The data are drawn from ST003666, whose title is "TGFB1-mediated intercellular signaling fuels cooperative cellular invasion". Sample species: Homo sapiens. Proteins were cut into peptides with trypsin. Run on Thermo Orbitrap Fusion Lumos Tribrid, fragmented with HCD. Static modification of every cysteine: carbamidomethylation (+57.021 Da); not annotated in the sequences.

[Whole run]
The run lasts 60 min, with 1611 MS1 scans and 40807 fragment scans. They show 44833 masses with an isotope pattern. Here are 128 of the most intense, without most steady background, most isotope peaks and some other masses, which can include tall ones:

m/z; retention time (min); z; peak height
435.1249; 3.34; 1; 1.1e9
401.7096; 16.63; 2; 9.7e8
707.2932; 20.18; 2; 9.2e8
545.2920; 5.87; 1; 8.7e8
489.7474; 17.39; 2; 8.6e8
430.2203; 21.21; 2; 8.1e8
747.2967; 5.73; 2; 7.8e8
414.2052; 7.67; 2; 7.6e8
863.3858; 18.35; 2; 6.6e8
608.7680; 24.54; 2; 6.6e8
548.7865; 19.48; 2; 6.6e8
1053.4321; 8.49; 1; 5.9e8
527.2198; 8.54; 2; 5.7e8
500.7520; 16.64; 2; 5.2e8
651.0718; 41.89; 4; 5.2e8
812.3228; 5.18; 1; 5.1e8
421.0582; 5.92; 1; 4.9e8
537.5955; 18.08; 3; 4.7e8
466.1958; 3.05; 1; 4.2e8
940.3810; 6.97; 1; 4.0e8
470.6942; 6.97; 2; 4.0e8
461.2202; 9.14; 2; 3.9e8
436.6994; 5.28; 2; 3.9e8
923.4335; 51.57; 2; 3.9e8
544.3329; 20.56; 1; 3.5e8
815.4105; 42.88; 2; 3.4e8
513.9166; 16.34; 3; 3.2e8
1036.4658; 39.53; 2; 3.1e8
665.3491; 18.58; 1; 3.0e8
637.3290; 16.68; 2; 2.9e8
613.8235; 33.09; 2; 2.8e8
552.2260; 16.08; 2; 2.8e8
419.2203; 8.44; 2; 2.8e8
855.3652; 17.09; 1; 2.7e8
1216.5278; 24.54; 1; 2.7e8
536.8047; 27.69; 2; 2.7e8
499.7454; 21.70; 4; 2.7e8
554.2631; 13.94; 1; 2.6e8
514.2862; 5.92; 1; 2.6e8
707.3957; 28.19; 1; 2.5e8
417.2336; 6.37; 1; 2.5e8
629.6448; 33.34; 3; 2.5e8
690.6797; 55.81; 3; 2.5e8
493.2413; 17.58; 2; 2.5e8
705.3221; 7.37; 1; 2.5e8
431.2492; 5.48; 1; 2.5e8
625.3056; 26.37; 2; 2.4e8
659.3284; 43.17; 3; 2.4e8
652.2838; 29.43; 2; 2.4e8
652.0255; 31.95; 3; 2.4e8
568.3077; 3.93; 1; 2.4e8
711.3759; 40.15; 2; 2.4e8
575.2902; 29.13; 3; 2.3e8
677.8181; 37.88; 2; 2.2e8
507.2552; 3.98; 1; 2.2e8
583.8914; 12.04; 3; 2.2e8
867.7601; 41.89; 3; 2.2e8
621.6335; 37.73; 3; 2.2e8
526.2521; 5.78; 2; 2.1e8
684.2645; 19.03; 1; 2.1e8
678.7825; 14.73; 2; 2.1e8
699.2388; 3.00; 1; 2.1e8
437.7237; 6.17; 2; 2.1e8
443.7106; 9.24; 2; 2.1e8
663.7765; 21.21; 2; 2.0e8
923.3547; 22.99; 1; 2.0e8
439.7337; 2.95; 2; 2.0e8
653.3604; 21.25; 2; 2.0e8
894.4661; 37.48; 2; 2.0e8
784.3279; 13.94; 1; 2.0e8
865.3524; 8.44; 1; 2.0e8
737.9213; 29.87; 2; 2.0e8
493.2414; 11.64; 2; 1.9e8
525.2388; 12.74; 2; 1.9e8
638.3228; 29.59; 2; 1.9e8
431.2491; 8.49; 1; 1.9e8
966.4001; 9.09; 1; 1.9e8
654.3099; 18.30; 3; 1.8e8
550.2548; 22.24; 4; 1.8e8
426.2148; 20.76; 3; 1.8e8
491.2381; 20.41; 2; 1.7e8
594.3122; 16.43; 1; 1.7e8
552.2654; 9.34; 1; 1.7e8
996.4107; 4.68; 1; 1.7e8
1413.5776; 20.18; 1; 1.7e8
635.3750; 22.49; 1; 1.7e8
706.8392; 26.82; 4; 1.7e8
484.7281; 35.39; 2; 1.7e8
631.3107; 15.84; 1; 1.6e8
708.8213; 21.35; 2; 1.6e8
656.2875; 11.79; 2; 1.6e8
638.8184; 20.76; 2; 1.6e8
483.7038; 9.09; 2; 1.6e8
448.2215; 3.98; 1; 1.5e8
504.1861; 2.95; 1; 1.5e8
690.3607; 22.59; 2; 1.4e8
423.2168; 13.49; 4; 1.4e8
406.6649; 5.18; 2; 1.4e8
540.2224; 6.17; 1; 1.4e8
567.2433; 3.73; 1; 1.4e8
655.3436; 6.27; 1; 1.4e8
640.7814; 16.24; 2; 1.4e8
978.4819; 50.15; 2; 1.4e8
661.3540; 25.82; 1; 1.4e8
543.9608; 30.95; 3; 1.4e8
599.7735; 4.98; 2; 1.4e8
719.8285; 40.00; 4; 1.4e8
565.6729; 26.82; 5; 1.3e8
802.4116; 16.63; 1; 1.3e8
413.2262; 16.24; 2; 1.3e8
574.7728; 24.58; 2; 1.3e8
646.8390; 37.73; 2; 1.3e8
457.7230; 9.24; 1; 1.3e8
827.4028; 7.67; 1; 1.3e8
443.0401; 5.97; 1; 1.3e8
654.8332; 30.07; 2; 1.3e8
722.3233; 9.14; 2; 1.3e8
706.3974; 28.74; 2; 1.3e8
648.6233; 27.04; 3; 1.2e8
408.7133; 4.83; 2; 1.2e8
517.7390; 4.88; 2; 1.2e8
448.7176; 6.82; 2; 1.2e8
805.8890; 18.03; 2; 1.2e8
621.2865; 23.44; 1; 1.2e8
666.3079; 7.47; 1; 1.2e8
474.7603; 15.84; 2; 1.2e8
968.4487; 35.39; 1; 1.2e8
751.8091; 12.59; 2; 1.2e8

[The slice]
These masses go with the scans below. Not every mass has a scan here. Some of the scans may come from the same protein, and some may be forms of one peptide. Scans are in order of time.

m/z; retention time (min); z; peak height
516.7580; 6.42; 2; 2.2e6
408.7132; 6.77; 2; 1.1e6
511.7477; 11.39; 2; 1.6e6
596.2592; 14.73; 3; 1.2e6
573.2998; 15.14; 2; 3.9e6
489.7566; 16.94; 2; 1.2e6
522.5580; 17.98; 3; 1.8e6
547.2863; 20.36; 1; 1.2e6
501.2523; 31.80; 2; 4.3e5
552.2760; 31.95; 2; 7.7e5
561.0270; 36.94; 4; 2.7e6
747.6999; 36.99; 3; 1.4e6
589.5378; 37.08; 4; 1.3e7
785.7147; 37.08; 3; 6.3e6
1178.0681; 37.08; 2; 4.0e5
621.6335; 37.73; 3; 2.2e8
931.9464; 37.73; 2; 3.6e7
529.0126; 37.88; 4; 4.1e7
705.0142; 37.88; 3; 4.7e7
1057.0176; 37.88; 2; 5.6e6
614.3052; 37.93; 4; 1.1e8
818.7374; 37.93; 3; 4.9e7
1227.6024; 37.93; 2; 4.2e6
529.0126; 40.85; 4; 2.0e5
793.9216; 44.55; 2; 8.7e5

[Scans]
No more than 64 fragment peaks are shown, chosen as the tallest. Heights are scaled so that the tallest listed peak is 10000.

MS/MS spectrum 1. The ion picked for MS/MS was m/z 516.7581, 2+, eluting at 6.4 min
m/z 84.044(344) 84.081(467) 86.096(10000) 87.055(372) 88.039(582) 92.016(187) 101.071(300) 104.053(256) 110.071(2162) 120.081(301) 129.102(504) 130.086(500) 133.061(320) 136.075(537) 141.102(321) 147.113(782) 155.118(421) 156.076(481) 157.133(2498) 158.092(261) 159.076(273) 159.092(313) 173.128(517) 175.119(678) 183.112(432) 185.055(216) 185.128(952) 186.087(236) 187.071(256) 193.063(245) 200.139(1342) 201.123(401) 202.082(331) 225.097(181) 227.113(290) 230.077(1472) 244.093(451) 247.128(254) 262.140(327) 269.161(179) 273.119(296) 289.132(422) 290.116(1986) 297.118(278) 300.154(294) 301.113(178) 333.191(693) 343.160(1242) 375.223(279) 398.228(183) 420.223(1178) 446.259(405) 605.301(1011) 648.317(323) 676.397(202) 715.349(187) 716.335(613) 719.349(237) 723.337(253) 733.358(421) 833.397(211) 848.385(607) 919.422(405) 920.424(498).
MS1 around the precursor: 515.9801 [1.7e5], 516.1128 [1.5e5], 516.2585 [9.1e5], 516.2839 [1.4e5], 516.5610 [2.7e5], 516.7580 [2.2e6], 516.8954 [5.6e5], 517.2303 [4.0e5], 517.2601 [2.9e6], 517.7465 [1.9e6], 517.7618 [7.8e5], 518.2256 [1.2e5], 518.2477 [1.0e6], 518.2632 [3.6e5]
Peak annotations: imm Q-NH3 at 84.04 | imm K-NH3 at 84.08 | imm L/I at 86.10 | imm D at 88.04 | imm Q at 101.07 | y(1)-H2O+ at 129.10 | y(1)-NH3+ at 130.09 | y(1)+ at 147.11 | a(2)+ at 157.13 | int. QG-CO at 158.09 | int. AD-CO at 159.08 | imm W at 159.09 | b(2)+ at 185.13 | int. QG at 186.09 | int. AD at 187.07 | int. DQ at 244.09 | int. GQS at 273.12 | b(3)+ at 300.15 | int. DQG at 301.11 | y(2)+ at 333.19 | y(3)+ at 420.22 | y(5)+ at 605.30 | y(6)-H2O+ at 715.35 | y(6)-NH3+ at 716.34 | y(6)+ at 733.36 | y(7)+ at 848.39 | y(8)+ at 919.42
Best candidate: LADQGQSWK, probability 99%
From: Glutathione S-transferase P (GSTP1, P09211)

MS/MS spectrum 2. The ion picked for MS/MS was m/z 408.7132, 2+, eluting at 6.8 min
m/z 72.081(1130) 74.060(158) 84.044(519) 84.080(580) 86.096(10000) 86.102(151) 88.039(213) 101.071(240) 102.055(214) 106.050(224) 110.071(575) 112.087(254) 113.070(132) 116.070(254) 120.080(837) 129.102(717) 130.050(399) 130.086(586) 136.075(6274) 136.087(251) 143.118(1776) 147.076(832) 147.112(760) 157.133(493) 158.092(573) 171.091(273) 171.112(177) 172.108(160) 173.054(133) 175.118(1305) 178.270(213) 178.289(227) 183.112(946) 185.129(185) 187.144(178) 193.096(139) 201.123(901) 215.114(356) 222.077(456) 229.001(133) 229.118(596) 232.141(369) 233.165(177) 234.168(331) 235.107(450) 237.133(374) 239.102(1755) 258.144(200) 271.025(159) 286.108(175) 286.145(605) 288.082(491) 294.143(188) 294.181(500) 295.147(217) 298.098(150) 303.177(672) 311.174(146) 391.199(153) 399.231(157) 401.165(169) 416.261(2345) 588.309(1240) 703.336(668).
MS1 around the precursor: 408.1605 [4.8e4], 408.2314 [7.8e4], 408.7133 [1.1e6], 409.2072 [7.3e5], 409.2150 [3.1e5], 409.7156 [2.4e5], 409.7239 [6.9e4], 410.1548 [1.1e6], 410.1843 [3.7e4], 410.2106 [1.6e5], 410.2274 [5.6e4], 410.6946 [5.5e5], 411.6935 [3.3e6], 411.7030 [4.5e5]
Peak annotations: imm L/I at 86.10 | imm D at 88.04 | imm R-NH3 at 112.09 | int. LA-CO at 157.13 | y(1)-NH3+ at 158.09 | int. DG at 173.05 | y(1)+ at 175.12 | int. LA at 185.13 | a(2)+ at 201.12 | y(2)-NH3+ at 215.11 | b(2)+ at 229.12 | y(2)+ at 232.14 | a(3)+ at 258.14 | int. DGD at 288.08 | y(3)+ at 303.18 | y(4)-NH3+ at 399.23 | b(4)+ at 401.17 | y(4)+ at 416.26 | y(6)+ at 588.31 | y(7)+ at 703.34
Best candidate: LDGDLAGR, probability 99%
From: Creatine kinase B-type (CKB, P12277)

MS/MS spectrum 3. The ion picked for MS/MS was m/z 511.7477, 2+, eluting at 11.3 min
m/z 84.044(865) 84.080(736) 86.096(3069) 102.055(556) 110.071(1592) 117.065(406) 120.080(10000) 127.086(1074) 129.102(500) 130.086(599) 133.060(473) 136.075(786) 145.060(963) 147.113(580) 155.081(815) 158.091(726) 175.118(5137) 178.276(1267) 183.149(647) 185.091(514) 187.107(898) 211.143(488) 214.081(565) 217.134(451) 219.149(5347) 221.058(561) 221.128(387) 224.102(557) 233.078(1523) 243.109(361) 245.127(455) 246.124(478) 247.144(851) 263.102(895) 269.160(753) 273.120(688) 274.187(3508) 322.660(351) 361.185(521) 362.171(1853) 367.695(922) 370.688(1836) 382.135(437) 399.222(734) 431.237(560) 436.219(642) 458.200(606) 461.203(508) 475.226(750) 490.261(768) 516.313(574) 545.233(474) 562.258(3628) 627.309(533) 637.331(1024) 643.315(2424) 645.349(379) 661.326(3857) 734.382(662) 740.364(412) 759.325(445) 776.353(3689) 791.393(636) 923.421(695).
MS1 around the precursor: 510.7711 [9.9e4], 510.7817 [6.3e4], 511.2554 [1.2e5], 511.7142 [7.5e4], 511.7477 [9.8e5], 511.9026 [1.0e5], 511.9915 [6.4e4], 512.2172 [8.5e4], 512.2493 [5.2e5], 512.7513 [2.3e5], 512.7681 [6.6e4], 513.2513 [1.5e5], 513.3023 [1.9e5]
Peak annotations: imm F at 120.08 | y(1)-NH3+ at 158.09 | y(1)+ at 175.12 | int. VS at 187.11 | a(2)+ at 219.15 | b(2)+ at 247.14 | int. FD at 263.10 | y(2)-NH3+ at 273.12 | y(3)+ at 361.19 | b(3)+ at 362.17 | y(4)-NH3+ at 458.20 | y(4)+ at 475.23 | y(5)-NH3+ at 545.23 | y(5)+ at 562.26 | y(6)-H2O+ at 643.32 | y(6)+ at 661.33 | y(7)-NH3+ at 759.33 | y(7)+ at 776.35 | y(8)+ at 923.42
Best candidate: VFDVSNADR, probability 99%
From: Creatine kinase B-type (CKB, P12277) (or a close relative)

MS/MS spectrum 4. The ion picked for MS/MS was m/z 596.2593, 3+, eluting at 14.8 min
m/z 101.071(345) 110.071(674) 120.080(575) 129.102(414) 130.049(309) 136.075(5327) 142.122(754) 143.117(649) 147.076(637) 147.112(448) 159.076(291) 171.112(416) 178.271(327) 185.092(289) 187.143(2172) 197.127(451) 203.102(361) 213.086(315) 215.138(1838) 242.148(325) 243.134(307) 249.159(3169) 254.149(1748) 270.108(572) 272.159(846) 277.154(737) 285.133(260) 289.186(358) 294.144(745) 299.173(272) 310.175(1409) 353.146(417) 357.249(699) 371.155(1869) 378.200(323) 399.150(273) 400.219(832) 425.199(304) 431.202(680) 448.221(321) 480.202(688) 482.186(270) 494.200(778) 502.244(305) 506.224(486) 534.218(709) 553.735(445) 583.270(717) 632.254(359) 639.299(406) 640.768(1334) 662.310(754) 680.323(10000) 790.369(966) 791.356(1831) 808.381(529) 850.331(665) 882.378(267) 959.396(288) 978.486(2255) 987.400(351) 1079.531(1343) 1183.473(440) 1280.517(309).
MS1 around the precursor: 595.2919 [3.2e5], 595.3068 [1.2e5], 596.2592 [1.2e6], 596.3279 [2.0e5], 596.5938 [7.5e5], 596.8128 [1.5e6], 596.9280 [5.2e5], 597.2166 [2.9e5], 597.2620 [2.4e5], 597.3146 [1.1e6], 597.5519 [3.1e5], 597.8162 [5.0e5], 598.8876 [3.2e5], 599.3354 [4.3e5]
Peak annotations: imm Q at 101.07 | imm H at 110.07 | imm F at 120.08 | y(1)-NH3+ at 130.05 | imm Y at 136.08 | y(1)+ at 147.08 | a(2)+ at 249.16 | int. PGD at 270.11 | b(2)+ at 277.15 | y(2)+ at 294.14 | int. TPGD at 371.16 | a(3)+ at 378.20 | int. PGDE at 399.15 | y(3)+ at 431.20 | y(4)+ at 502.24 | y(11)-NH3++ at 632.25 | y(5)+ at 639.30 | y(11)++ at 640.77 | y(7)+ at 882.38 | y(10)+ at 1183.47 | y(11)+ at 1280.52
Best candidate: YLETPGDENEHAHFQ, probability 99%
From: Amyloid-beta precursor protein (APP, P05067)

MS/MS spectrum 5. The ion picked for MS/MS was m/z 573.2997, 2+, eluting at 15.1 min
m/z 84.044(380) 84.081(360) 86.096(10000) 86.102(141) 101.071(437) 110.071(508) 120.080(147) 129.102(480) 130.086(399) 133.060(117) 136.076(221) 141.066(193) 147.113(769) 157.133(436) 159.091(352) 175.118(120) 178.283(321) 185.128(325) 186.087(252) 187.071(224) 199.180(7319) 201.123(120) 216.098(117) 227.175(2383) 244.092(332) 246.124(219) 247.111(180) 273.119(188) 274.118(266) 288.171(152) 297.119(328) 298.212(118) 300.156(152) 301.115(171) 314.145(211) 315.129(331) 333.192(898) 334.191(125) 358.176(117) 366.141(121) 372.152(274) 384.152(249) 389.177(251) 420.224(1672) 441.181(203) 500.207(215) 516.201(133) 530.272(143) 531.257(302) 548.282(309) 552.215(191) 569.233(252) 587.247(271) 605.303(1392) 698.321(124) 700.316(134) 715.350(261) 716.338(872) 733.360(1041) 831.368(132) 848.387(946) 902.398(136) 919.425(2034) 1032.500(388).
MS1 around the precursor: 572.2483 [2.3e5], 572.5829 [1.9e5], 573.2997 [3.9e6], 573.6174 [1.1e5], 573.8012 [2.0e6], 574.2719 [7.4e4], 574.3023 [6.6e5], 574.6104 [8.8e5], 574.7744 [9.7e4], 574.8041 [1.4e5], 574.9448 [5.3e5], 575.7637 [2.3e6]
Compared with scan 1, the neutral mass is about 113.08 Da heavier. The peaks in common include scan 1's y(1)+, y(2)+, y(3)+, y(5)+, y(6)+, y(7)+ and y(8)+. Moved by the same mass: that scan's b(2)+ to 298.21 (b(3)+ here).
Peak annotations: imm Q-NH3 at 84.04 | imm K-NH3 at 84.08 | imm L/I at 86.10 | imm Q at 101.07 | y(1)-H2O+ at 129.10 | y(1)-NH3+ at 130.09 | y(1)+ at 147.11 | int. LA-CO at 157.13 | imm W at 159.09 | int. LA at 185.13 | int. QG at 186.09 | int. AD at 187.07 | a(2)+ at 199.18 | int. QS at 216.10 | b(2)+ at 227.18 | int. DQ at 244.09 | int. SW-CO at 246.12 | int. GQS at 273.12 | int. SW at 274.12 | b(3)+ at 298.21 | int. LAD at 300.16 | int. DQG at 301.12 | int. QGQ at 314.15 | int. ADQ at 315.13 | y(2)+ at 333.19 | y(6)-H2O++ at 358.18 | int. ADQG at 372.15 | y(3)+ at 420.22 | y(4)-H2O+ at 530.27 | y(4)-NH3+ at 531.26 | y(4)+ at 548.28 | y(5)+ at 605.30 | y(6)-H2O+ at 715.35 | y(6)-NH3+ at 716.34 | y(6)+ at 733.36 | y(7)-NH3+ at 831.37 | y(7)+ at 848.39 | y(8)-NH3+ at 902.40 | y(8)+ at 919.43 | y(9)+ at 1032.50
Best candidate: LLADQGQSWK, probability 99%
From: Glutathione S-transferase P (GSTP1, P09211)

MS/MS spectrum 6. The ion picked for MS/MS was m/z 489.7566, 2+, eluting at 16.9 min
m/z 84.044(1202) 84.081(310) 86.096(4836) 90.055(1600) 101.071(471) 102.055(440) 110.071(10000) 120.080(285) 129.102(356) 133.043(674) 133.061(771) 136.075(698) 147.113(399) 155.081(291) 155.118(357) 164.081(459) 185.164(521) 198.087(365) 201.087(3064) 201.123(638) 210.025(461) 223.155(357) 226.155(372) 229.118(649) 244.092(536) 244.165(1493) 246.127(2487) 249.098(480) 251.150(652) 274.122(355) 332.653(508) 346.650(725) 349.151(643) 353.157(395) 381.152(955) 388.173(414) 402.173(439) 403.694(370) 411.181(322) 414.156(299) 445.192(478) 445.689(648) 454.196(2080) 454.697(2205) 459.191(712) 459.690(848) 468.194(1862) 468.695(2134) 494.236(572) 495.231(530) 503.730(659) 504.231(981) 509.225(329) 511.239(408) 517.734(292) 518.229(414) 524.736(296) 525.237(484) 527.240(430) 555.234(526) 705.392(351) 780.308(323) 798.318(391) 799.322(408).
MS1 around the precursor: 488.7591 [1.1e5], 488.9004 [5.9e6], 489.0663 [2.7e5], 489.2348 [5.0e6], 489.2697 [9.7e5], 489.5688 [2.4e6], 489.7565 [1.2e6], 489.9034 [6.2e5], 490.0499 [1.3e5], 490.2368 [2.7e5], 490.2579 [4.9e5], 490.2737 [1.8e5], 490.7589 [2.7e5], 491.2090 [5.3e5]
Peak annotations: none made
Best candidate: no peptide assigned

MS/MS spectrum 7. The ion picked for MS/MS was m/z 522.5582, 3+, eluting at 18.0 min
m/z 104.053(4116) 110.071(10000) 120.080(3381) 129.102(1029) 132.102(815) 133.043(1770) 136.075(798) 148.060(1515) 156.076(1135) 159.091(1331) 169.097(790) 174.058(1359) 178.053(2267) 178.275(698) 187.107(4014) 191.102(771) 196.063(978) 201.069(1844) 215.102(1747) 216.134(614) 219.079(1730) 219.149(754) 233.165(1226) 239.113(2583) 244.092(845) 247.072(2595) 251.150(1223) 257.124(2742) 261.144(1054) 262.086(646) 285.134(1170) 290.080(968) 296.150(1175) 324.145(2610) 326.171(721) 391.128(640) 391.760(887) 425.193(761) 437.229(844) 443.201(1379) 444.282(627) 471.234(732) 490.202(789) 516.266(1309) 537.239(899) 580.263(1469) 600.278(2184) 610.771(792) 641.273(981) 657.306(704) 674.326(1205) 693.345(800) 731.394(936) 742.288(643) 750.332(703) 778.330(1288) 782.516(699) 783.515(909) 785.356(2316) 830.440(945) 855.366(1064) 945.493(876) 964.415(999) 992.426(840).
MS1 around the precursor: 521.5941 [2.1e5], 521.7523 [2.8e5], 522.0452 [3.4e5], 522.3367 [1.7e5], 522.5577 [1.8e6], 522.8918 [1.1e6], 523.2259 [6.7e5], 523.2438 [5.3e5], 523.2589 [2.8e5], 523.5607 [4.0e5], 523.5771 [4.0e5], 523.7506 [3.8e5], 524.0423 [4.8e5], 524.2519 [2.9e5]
Peak annotations: imm M at 104.05 | imm H at 110.07 | imm C(cam) at 133.04 | imm W at 159.09 | a(2)+ at 219.08 | y(2)-H2O+ at 239.11 | b(2)+ at 247.07 | y(2)+ at 257.12 | int. CET at 391.13 | y(3)-H2O+ at 425.19 | int. LHW at 437.23 | y(3)+ at 443.20 | y(4)+ at 580.26 | y(9)++ at 610.77 | y(5)+ at 693.35
Best candidate: MDVCETHLHWHT, probability 99%
From: Amyloid-beta precursor protein (APP, P05067)

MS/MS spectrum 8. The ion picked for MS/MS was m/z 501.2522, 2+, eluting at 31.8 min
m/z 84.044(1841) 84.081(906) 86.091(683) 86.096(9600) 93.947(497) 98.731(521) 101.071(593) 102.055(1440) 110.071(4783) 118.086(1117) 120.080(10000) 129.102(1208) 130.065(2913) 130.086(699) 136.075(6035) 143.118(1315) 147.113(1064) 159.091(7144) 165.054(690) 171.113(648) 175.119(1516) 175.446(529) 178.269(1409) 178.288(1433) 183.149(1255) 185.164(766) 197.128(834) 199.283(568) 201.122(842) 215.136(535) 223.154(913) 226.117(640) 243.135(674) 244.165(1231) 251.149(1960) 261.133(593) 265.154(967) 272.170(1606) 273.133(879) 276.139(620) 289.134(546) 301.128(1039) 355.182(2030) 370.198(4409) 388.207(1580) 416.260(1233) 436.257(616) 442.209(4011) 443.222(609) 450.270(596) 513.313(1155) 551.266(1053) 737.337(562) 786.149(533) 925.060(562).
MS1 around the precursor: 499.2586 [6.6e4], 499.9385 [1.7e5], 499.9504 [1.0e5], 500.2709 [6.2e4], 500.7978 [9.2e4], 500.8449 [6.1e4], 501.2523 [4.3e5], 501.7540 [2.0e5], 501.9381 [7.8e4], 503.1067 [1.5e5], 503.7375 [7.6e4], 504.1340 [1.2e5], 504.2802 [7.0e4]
Peak annotations: imm L/I at 86.10 | imm H at 110.07 | y(1)+ at 118.09 | imm F at 120.08 | imm Y at 136.08 | imm W at 159.09 | a(2)+ at 223.15 | b(2)+ at 251.15 | y(2)+ at 265.15 | int. HY-CO at 273.13 | b(4)++ at 276.14 | int. HY at 301.13 | b(3)-H2O+ at 370.20 | b(3)+ at 388.21 | b(4)+ at 551.27
Best candidate: HLHYWFV, probability 90%
From: Lysosomal protective protein (CTSA, P10619)

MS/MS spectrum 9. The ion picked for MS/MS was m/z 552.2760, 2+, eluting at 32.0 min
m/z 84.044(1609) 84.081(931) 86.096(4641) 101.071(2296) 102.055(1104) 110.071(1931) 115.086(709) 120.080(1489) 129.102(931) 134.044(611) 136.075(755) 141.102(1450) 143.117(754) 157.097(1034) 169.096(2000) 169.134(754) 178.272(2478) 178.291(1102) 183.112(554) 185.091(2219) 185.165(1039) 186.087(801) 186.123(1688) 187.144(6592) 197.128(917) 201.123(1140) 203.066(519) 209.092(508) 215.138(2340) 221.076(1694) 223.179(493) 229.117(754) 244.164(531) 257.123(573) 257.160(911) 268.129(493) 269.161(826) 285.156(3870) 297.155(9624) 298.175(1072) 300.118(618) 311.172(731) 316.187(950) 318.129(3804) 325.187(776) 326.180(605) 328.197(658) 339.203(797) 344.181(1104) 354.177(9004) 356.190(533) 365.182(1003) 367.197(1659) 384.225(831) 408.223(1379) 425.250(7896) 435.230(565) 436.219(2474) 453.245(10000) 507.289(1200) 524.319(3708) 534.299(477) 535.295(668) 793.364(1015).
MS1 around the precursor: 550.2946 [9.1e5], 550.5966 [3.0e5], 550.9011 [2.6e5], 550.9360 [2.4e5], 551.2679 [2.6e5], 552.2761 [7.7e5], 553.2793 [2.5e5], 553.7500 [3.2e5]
Peak annotations: imm E-H2O at 84.04 | imm L/I at 86.10 | imm E at 102.06 | y(1)+ at 134.04 | a(2)+ at 187.14 | b(2)-H2O+ at 197.13 | y(2)-H2O+ at 203.07 | b(2)+ at 215.14 | y(2)+ at 221.08 | b(3)-H2O+ at 298.18 | y(3)-H2O+ at 300.12 | b(3)+ at 316.19 | y(3)+ at 318.13 | int. TLE at 344.18
Best candidate: TITLEVEPSD, probability 65% / anything else, probability 35%
From: Ubiquitin-ribosomal protein eS31 fusion protein (RPS27A, P62979) (or a close relative), if the peptide is right

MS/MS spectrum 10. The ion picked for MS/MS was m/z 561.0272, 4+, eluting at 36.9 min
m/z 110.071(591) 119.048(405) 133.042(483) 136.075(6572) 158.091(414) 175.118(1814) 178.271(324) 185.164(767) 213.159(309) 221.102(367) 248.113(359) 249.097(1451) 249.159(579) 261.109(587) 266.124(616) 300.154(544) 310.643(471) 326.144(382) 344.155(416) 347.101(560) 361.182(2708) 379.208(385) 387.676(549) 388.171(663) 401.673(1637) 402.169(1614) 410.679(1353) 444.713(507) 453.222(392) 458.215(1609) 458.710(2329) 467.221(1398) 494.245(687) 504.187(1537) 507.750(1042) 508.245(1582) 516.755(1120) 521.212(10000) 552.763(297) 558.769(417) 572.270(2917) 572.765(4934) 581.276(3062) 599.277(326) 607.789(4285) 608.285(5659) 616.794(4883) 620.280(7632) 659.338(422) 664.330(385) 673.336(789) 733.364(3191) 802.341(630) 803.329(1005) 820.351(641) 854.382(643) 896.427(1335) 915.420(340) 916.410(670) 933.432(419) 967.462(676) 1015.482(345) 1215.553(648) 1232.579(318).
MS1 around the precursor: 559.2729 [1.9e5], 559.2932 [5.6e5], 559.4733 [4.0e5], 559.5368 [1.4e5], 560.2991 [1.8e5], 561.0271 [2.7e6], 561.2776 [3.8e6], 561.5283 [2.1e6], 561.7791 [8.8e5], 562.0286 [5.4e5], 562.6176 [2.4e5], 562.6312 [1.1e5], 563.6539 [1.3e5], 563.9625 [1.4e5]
Peak annotations: imm H at 110.07 | imm C(cam) at 133.04 | imm Y at 136.08 | y(1)-NH3+ at 158.09 | y(1)+ at 175.12 | int. LV-CO at 185.16 | int. LV at 213.16 | b(2)-H2O+ at 248.11 | b(2)-NH3+ at 249.10 | y(4)++ at 261.11 | b(2)+ at 266.12 | int. VEA at 300.15 | y(5)++ at 310.64 | y(3)-NH3+ at 344.16 | int. CGE at 347.10 | y(3)+ at 361.18 | b(3)+ at 379.21 | b(7)-H2O++ at 401.67 | b(7)-NH3++ at 402.17 | b(7)++ at 410.68 | b(8)-H2O++ at 458.22 | b(8)-NH3++ at 458.71 | b(8)++ at 467.22 | y(4)-NH3+ at 504.19 | b(9)-H2O++ at 507.75 | b(9)-NH3++ at 508.25 | b(9)++ at 516.76 | y(4)+ at 521.21 | b(10)-H2O++ at 572.27 | b(10)-NH3++ at 572.77 | b(10)++ at 581.28 | b(11)-H2O++ at 607.79 | b(11)-NH3++ at 608.29 | b(11)++ at 616.79 | y(5)+ at 620.28 | b(12)-H2O++ at 664.33 | b(12)++ at 673.34 | y(6)+ at 733.36 | b(7)-H2O+ at 802.34 | b(7)-NH3+ at 803.33 | b(7)+ at 820.35 | y(7)+ at 896.43 | b(8)-H2O+ at 915.42 | b(8)-NH3+ at 916.41 | b(8)+ at 933.43 | b(9)-NH3+ at 1015.48 | b(11)-NH3+ at 1215.55 | b(11)+ at 1232.58
Best candidate: QHLCGSHLVEALYLVCGER, probability 99%
From: Insulin (INS, P01308) (or a close relative)

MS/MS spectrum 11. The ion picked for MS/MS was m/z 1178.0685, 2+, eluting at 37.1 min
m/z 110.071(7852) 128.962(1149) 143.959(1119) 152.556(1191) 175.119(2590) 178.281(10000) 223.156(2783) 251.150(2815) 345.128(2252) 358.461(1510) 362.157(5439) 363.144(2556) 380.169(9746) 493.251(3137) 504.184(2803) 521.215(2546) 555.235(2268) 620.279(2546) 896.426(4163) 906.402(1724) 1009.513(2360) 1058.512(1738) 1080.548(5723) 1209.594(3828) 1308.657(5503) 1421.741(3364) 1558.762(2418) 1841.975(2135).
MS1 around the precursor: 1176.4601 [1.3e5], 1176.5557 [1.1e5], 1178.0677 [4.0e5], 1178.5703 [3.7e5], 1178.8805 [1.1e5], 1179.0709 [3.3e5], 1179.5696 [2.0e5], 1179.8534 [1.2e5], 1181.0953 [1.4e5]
Relative to scan 10, the neutral mass is about 114.04 Da heavier. The peaks in common include that scan's y(1)+, y(4)+, y(5)+ and y(7)+. Shifted by that mass: scan 10's b(2)+ to 380.17 (b(3)+ here), b(3)+ to 493.25 (b(4)+ here).
Peak annotations: imm H at 110.07 | y(1)+ at 175.12 | int. HL-CO at 223.16 | int. HL at 251.15 | b(3)-H2O+ at 362.16 | b(3)-NH3+ at 363.14 | b(3)+ at 380.17 | b(4)+ at 493.25 | y(4)-NH3+ at 504.18 | y(4)+ at 521.22 | y(5)+ at 620.28 | y(7)+ at 896.43 | y(8)+ at 1009.51 | y(9)+ at 1080.55 | y(10)+ at 1209.59 | y(11)+ at 1308.66 | y(12)+ at 1421.74
Best candidate: NQHLCGSHLVEALYLVCGER, probability 99%
From: Insulin (INS, P01308) (or a close relative)

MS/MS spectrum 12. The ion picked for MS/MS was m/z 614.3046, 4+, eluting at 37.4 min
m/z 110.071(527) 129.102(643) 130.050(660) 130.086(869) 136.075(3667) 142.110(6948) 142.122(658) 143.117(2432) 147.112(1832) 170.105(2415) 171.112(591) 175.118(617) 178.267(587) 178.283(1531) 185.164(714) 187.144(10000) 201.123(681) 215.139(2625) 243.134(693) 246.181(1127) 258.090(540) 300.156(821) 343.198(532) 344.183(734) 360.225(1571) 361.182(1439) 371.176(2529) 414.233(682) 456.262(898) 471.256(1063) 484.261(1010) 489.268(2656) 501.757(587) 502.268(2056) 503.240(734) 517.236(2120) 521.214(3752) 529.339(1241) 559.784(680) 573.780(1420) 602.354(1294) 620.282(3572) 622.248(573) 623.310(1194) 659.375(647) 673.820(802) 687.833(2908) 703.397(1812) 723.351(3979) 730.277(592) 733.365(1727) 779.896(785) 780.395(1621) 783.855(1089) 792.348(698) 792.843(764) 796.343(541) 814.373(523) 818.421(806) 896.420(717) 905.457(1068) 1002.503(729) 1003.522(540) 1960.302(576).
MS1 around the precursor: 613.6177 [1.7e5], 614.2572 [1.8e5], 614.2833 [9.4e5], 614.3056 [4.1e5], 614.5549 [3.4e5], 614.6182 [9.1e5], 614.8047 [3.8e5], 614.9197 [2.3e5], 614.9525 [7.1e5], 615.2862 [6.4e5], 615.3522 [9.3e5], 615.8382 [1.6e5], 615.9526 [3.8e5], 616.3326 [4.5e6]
Relative to scan 11, this peptide measures about 99.07 Da heavier. Shared peaks include scan 11's y(1)+, y(4)+ and y(5)+.
Peak annotations: imm H at 110.07 | imm Y at 136.08 | y(1)+ at 175.12 | int. VEA at 300.16 | y(3)+ at 361.18 | b(9)++ at 517.24 | y(4)+ at 521.21 | b(10)++ at 573.78 | y(5)+ at 620.28 | b(11)++ at 623.31 | b(12)++ at 687.83 | b(13)++ at 723.35 | y(6)+ at 733.37 | b(14)++ at 779.90 | b(7)-NH3+ at 792.35
Best candidate: VNQHLCGSHLVEALYLVCGER, probability 99%
From: Insulin (INS, P01308) (or a close relative)

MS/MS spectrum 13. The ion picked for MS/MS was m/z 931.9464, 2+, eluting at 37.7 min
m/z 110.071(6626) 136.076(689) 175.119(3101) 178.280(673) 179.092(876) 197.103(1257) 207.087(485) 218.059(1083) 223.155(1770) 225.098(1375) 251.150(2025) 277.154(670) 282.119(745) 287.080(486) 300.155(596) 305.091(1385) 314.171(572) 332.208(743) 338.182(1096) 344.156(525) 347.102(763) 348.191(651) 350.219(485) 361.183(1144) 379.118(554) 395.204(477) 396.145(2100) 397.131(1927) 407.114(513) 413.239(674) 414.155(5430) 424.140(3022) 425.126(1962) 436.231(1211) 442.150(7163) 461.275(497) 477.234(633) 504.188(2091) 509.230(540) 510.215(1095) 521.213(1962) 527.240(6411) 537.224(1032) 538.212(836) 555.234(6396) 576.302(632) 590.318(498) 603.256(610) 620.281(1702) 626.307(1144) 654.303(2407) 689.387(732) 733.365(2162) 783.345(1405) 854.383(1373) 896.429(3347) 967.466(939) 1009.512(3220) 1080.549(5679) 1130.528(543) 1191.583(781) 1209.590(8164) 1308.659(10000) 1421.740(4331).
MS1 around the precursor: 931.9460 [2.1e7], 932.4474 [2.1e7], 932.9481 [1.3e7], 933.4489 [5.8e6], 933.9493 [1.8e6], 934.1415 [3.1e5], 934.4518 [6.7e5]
Against scan 10, the neutral mass is about 378.20 Da lighter. The peaks in common include that scan's y(1)+, y(3)+, y(4)+, y(5)+, y(6)+ and y(7)+. Shifted by that mass: scan 10's b(7)+ to 442.15 (b(4)+ here), b(8)+ to 555.23 (b(5)+ here), b(11)+ to 854.38 (b(8)+ here).
Peak annotations: imm H at 110.07 | imm Y at 136.08 | y(1)+ at 175.12 | int. SH-CO at 197.10 | int. SH-H2O at 207.09 | b(2)+ at 218.06 | int. HL-CO at 223.16 | int. SH at 225.10 | int. HL at 251.15 | int. LY at 277.15 | int. GSH at 282.12 | b(3)-H2O+ at 287.08 | int. VEA at 300.16 | b(3)+ at 305.09 | int. EAL at 314.17 | int. SHL at 338.18 | y(3)-NH3+ at 344.16 | int. CGE at 347.10 | int. ALY at 348.19 | int. HLV at 350.22 | y(3)+ at 361.18 | int. GSHL at 395.20 | int. LVEA at 413.24 | a(4)+ at 414.16 | b(4)-H2O+ at 424.14 | b(4)+ at 442.15 | int. ALYL at 461.28 | int. EALY at 477.23 | y(4)-NH3+ at 504.19 | y(4)+ at 521.21 | a(5)+ at 527.24 | b(5)-H2O+ at 537.22 | b(5)+ at 555.23 | y(5)-NH3+ at 603.26 | y(5)+ at 620.28 | a(6)+ at 626.31 | b(6)+ at 654.30 | y(6)+ at 733.37 | b(7)+ at 783.35 | b(8)+ at 854.38 | y(7)+ at 896.43 | b(9)+ at 967.47 | y(8)+ at 1009.51 | y(9)+ at 1080.55 | b(10)+ at 1130.53 | y(10)-H2O+ at 1191.58 | y(10)+ at 1209.59 | y(11)+ at 1308.66 | y(12)+ at 1421.74
Best candidate: CGSHLVEALYLVCGER, probability 99%
From: Insulin (INS, P01308) (or a close relative)

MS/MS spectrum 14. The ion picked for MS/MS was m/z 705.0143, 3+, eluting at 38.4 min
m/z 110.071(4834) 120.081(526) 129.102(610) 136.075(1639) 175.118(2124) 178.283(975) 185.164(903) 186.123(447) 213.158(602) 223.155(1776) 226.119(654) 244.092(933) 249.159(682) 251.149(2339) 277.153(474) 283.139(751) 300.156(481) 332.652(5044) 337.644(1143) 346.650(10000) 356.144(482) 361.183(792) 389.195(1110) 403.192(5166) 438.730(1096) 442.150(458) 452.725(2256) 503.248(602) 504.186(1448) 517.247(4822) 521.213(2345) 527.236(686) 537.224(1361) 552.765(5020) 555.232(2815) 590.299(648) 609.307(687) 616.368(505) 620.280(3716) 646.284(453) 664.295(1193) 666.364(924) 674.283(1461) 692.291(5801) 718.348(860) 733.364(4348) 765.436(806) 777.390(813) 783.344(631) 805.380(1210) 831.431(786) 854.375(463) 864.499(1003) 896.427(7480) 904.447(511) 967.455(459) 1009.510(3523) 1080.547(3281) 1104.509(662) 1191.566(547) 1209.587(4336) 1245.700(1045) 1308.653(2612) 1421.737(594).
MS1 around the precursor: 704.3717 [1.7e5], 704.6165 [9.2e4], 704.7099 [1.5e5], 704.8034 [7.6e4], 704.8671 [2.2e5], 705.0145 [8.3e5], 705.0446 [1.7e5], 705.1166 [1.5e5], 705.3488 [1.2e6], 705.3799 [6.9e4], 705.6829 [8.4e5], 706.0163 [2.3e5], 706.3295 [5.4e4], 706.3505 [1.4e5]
Against scan 10, this peptide measures about 128.06 Da lighter. The peaks in common include scan 10's y(1)+, y(3)+, y(4)+, y(5)+, y(6)+ and y(7)+. Moved by the same mass, divided by the ion's charge: scan 10's b(3)+ to 251.15 (b(2)+ here), b(7)+ to 692.29 (b(6)+ here), b(7)++ to 346.65 (b(6)++ here), b(8)+ to 805.38 (b(7)+ here), b(8)++ to 403.19 (b(7)++ here).
Peak annotations: imm H at 110.07 | imm Y at 136.08 | y(1)+ at 175.12 | int. LV-CO at 185.16 | int. LV at 213.16 | a(2)+ at 223.16 | int. LY-CO at 249.16 | b(2)+ at 251.15 | int. LY at 277.15 | int. VEA at 300.16 | b(6)-H2O++ at 337.64 | b(6)++ at 346.65 | y(3)+ at 361.18 | b(7)++ at 403.19 | int. CGSH at 442.15 | b(8)++ at 452.73 | y(4)-NH3+ at 504.19 | b(9)++ at 517.25 | y(4)+ at 521.21 | a(5)+ at 527.24 | b(5)-H2O+ at 537.22 | b(10)++ at 552.77 | b(5)+ at 555.23 | b(11)++ at 609.31 | y(5)+ at 620.28 | a(6)+ at 664.30 | b(6)-H2O+ at 674.28 | b(6)+ at 692.29 | y(6)+ at 733.36 | b(7)+ at 805.38 | y(7)+ at 896.43 | b(8)+ at 904.45 | y(8)+ at 1009.51 | y(9)+ at 1080.55 | y(10)+ at 1209.59 | y(11)+ at 1308.65 | y(12)+ at 1421.74
Best candidate: HLCGSHLVEALYLVCGER, probability 99%
From: Insulin (INS, P01308) (or a close relative)

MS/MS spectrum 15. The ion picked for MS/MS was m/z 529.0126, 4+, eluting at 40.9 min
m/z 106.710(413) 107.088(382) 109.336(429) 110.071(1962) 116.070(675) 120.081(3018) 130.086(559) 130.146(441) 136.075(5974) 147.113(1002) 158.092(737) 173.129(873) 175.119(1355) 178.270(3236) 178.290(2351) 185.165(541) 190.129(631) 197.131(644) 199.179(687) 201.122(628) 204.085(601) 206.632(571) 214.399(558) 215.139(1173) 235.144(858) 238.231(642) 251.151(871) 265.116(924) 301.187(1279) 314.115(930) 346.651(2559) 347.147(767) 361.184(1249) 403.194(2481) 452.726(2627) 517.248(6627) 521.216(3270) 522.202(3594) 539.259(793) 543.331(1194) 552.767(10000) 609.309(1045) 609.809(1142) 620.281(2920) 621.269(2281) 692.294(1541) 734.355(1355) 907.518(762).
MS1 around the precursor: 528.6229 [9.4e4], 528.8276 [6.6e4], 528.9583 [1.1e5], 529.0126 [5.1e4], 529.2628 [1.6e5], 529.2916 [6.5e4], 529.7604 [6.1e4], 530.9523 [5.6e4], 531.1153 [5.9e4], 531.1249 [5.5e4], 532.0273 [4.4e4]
Same neutral mass as scan 14, at another charge, but 3 min later. The peaks in common include that scan's b(8)++, b(9)++, b(10)++, b(11)++, y(1)+, y(3)+, y(4)+ and y(5)+.
Peak annotations: imm H at 110.07 | imm Y at 136.08 | y(1)-NH3+ at 158.09 | y(1)+ at 175.12 | b(2)+ at 251.15 | b(6)++ at 346.65 | y(3)+ at 361.18 | b(7)++ at 403.19 | b(8)++ at 452.73 | b(9)++ at 517.25 | y(4)+ at 521.22 | b(10)++ at 552.77 | b(11)++ at 609.31 | b(11)++ iso1 at 609.81 | y(5)+ at 620.28 | b(6)+ at 692.29
Best candidate: HLCGSHLVEALYLVCGER, probability 99%
From: Insulin (INS, P01308) (or a close relative)

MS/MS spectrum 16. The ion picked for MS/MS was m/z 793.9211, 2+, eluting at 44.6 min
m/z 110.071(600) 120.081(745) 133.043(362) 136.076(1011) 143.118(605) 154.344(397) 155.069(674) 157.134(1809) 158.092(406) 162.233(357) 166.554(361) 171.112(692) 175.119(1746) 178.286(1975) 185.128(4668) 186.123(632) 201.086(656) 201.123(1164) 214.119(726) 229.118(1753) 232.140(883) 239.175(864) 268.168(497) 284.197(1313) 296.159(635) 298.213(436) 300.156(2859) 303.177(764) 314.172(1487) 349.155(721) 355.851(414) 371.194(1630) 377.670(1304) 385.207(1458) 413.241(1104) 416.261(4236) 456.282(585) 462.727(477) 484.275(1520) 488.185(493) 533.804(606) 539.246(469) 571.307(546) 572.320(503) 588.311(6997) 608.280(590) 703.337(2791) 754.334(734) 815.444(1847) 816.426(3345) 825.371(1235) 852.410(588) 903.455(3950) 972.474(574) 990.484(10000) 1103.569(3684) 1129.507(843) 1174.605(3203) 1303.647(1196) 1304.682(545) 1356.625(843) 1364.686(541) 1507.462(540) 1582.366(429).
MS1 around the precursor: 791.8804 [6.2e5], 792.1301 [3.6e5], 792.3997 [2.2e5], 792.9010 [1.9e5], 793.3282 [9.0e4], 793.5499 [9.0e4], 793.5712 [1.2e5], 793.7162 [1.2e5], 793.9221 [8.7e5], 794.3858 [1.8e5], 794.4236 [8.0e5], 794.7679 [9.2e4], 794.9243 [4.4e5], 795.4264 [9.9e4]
Compared with scan 2, this peptide measures about 770.42 Da heavier. The peaks in common include that scan's y(1)+, y(2)+, y(3)+, y(4)+, y(6)+ and y(7)+.
Peak annotations: int. AV-CO at 143.12 | a(2)+ at 157.13 | y(1)-NH3+ at 158.09 | int. AV at 171.11 | y(1)+ at 175.12 | b(2)+ at 185.13 | int. EA at 201.09 | int. LS at 201.12 | int. VE at 229.12 | y(2)+ at 232.14 | b(3)+ at 284.20 | int. EAL-H2O at 296.16 | int. AVE at 300.16 | y(3)+ at 303.18 | int. EAL at 314.17 | int. AVEA at 371.19 | b(4)+ at 413.24 | y(4)+ at 416.26 | a(5)+ at 456.28 | b(5)+ at 484.28 | y(6)+ at 588.31 | y(7)+ at 703.34 | y(8)+ at 816.43 | y(9)+ at 903.46 | y(10)-H2O+ at 972.47 | y(10)+ at 990.48 | y(11)+ at 1103.57 | y(12)+ at 1174.61 | y(13)+ at 1303.65
Best candidate: LAVEALSSLDGDLAGR, probability 99%
From: Creatine kinase B-type (CKB, P12277)

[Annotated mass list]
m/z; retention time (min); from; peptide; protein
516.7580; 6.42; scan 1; LADQGQSWK; GSTP1
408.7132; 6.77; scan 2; LDGDLAGR; CKB
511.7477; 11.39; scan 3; VFDVSNADR; CKB (or a close relative)
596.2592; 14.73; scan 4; YLETPGDENEHAHFQ; APP
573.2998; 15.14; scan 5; LLADQGQSWK; GSTP1
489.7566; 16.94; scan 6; unlabelled; -
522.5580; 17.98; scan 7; MDVCETHLHWHT; APP
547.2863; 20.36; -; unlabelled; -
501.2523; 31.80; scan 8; HLHYWFV; CTSA
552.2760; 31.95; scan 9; TITLEVEPSD (uncertain); RPS27A (or a close relative), if the peptide is right
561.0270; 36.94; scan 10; QHLCGSHLVEALYLVCGER; INS (or a close relative)
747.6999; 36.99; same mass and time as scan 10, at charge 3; QHLCGSHLVEALYLVCGER; INS (or a close relative)
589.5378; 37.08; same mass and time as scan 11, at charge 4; NQHLCGSHLVEALYLVCGER; INS (or a close relative)
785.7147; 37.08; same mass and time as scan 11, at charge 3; NQHLCGSHLVEALYLVCGER; INS (or a close relative)
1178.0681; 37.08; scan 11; NQHLCGSHLVEALYLVCGER; INS (or a close relative)
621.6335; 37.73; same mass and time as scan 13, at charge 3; CGSHLVEALYLVCGER; INS (or a close relative)
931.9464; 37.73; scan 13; CGSHLVEALYLVCGER; INS (or a close relative)
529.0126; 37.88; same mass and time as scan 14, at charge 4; HLCGSHLVEALYLVCGER; INS (or a close relative)
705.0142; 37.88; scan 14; HLCGSHLVEALYLVCGER; INS (or a close relative)
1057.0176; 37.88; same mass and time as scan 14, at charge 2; HLCGSHLVEALYLVCGER; INS (or a close relative)
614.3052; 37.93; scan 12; VNQHLCGSHLVEALYLVCGER; INS (or a close relative)
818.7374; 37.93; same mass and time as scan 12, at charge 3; VNQHLCGSHLVEALYLVCGER; INS (or a close relative)
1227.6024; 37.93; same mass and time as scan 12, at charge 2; VNQHLCGSHLVEALYLVCGER; INS (or a close relative)
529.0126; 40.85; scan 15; HLCGSHLVEALYLVCGER; INS (or a close relative)
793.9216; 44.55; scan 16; LAVEALSSLDGDLAGR; CKB

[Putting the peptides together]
- Scans 1 and 5: 2 peptides of Glutathione S-transferase P (GSTP1, P09211). These scans cover residues 21-30 of its 210 residues.
- Scans 2, 3 and 16: 3 peptides of Creatine kinase B-type (CKB, P12277). These scans cover residues 157-172 and 333-341 of its 381 residues. 1 of the peptides could also come from a close relative.
- Scans 4 and 7: 2 peptides of Amyloid-beta precursor protein (APP, P05067). These scans cover residues 141-152 and 378-392 of its 770 residues.
- Scans 10, 11, 12, 13, 14 and 15: 5 peptides of Insulin (INS, P01308). These scans cover residues 26-46 of its 110 residues. Each could also come from a close relative.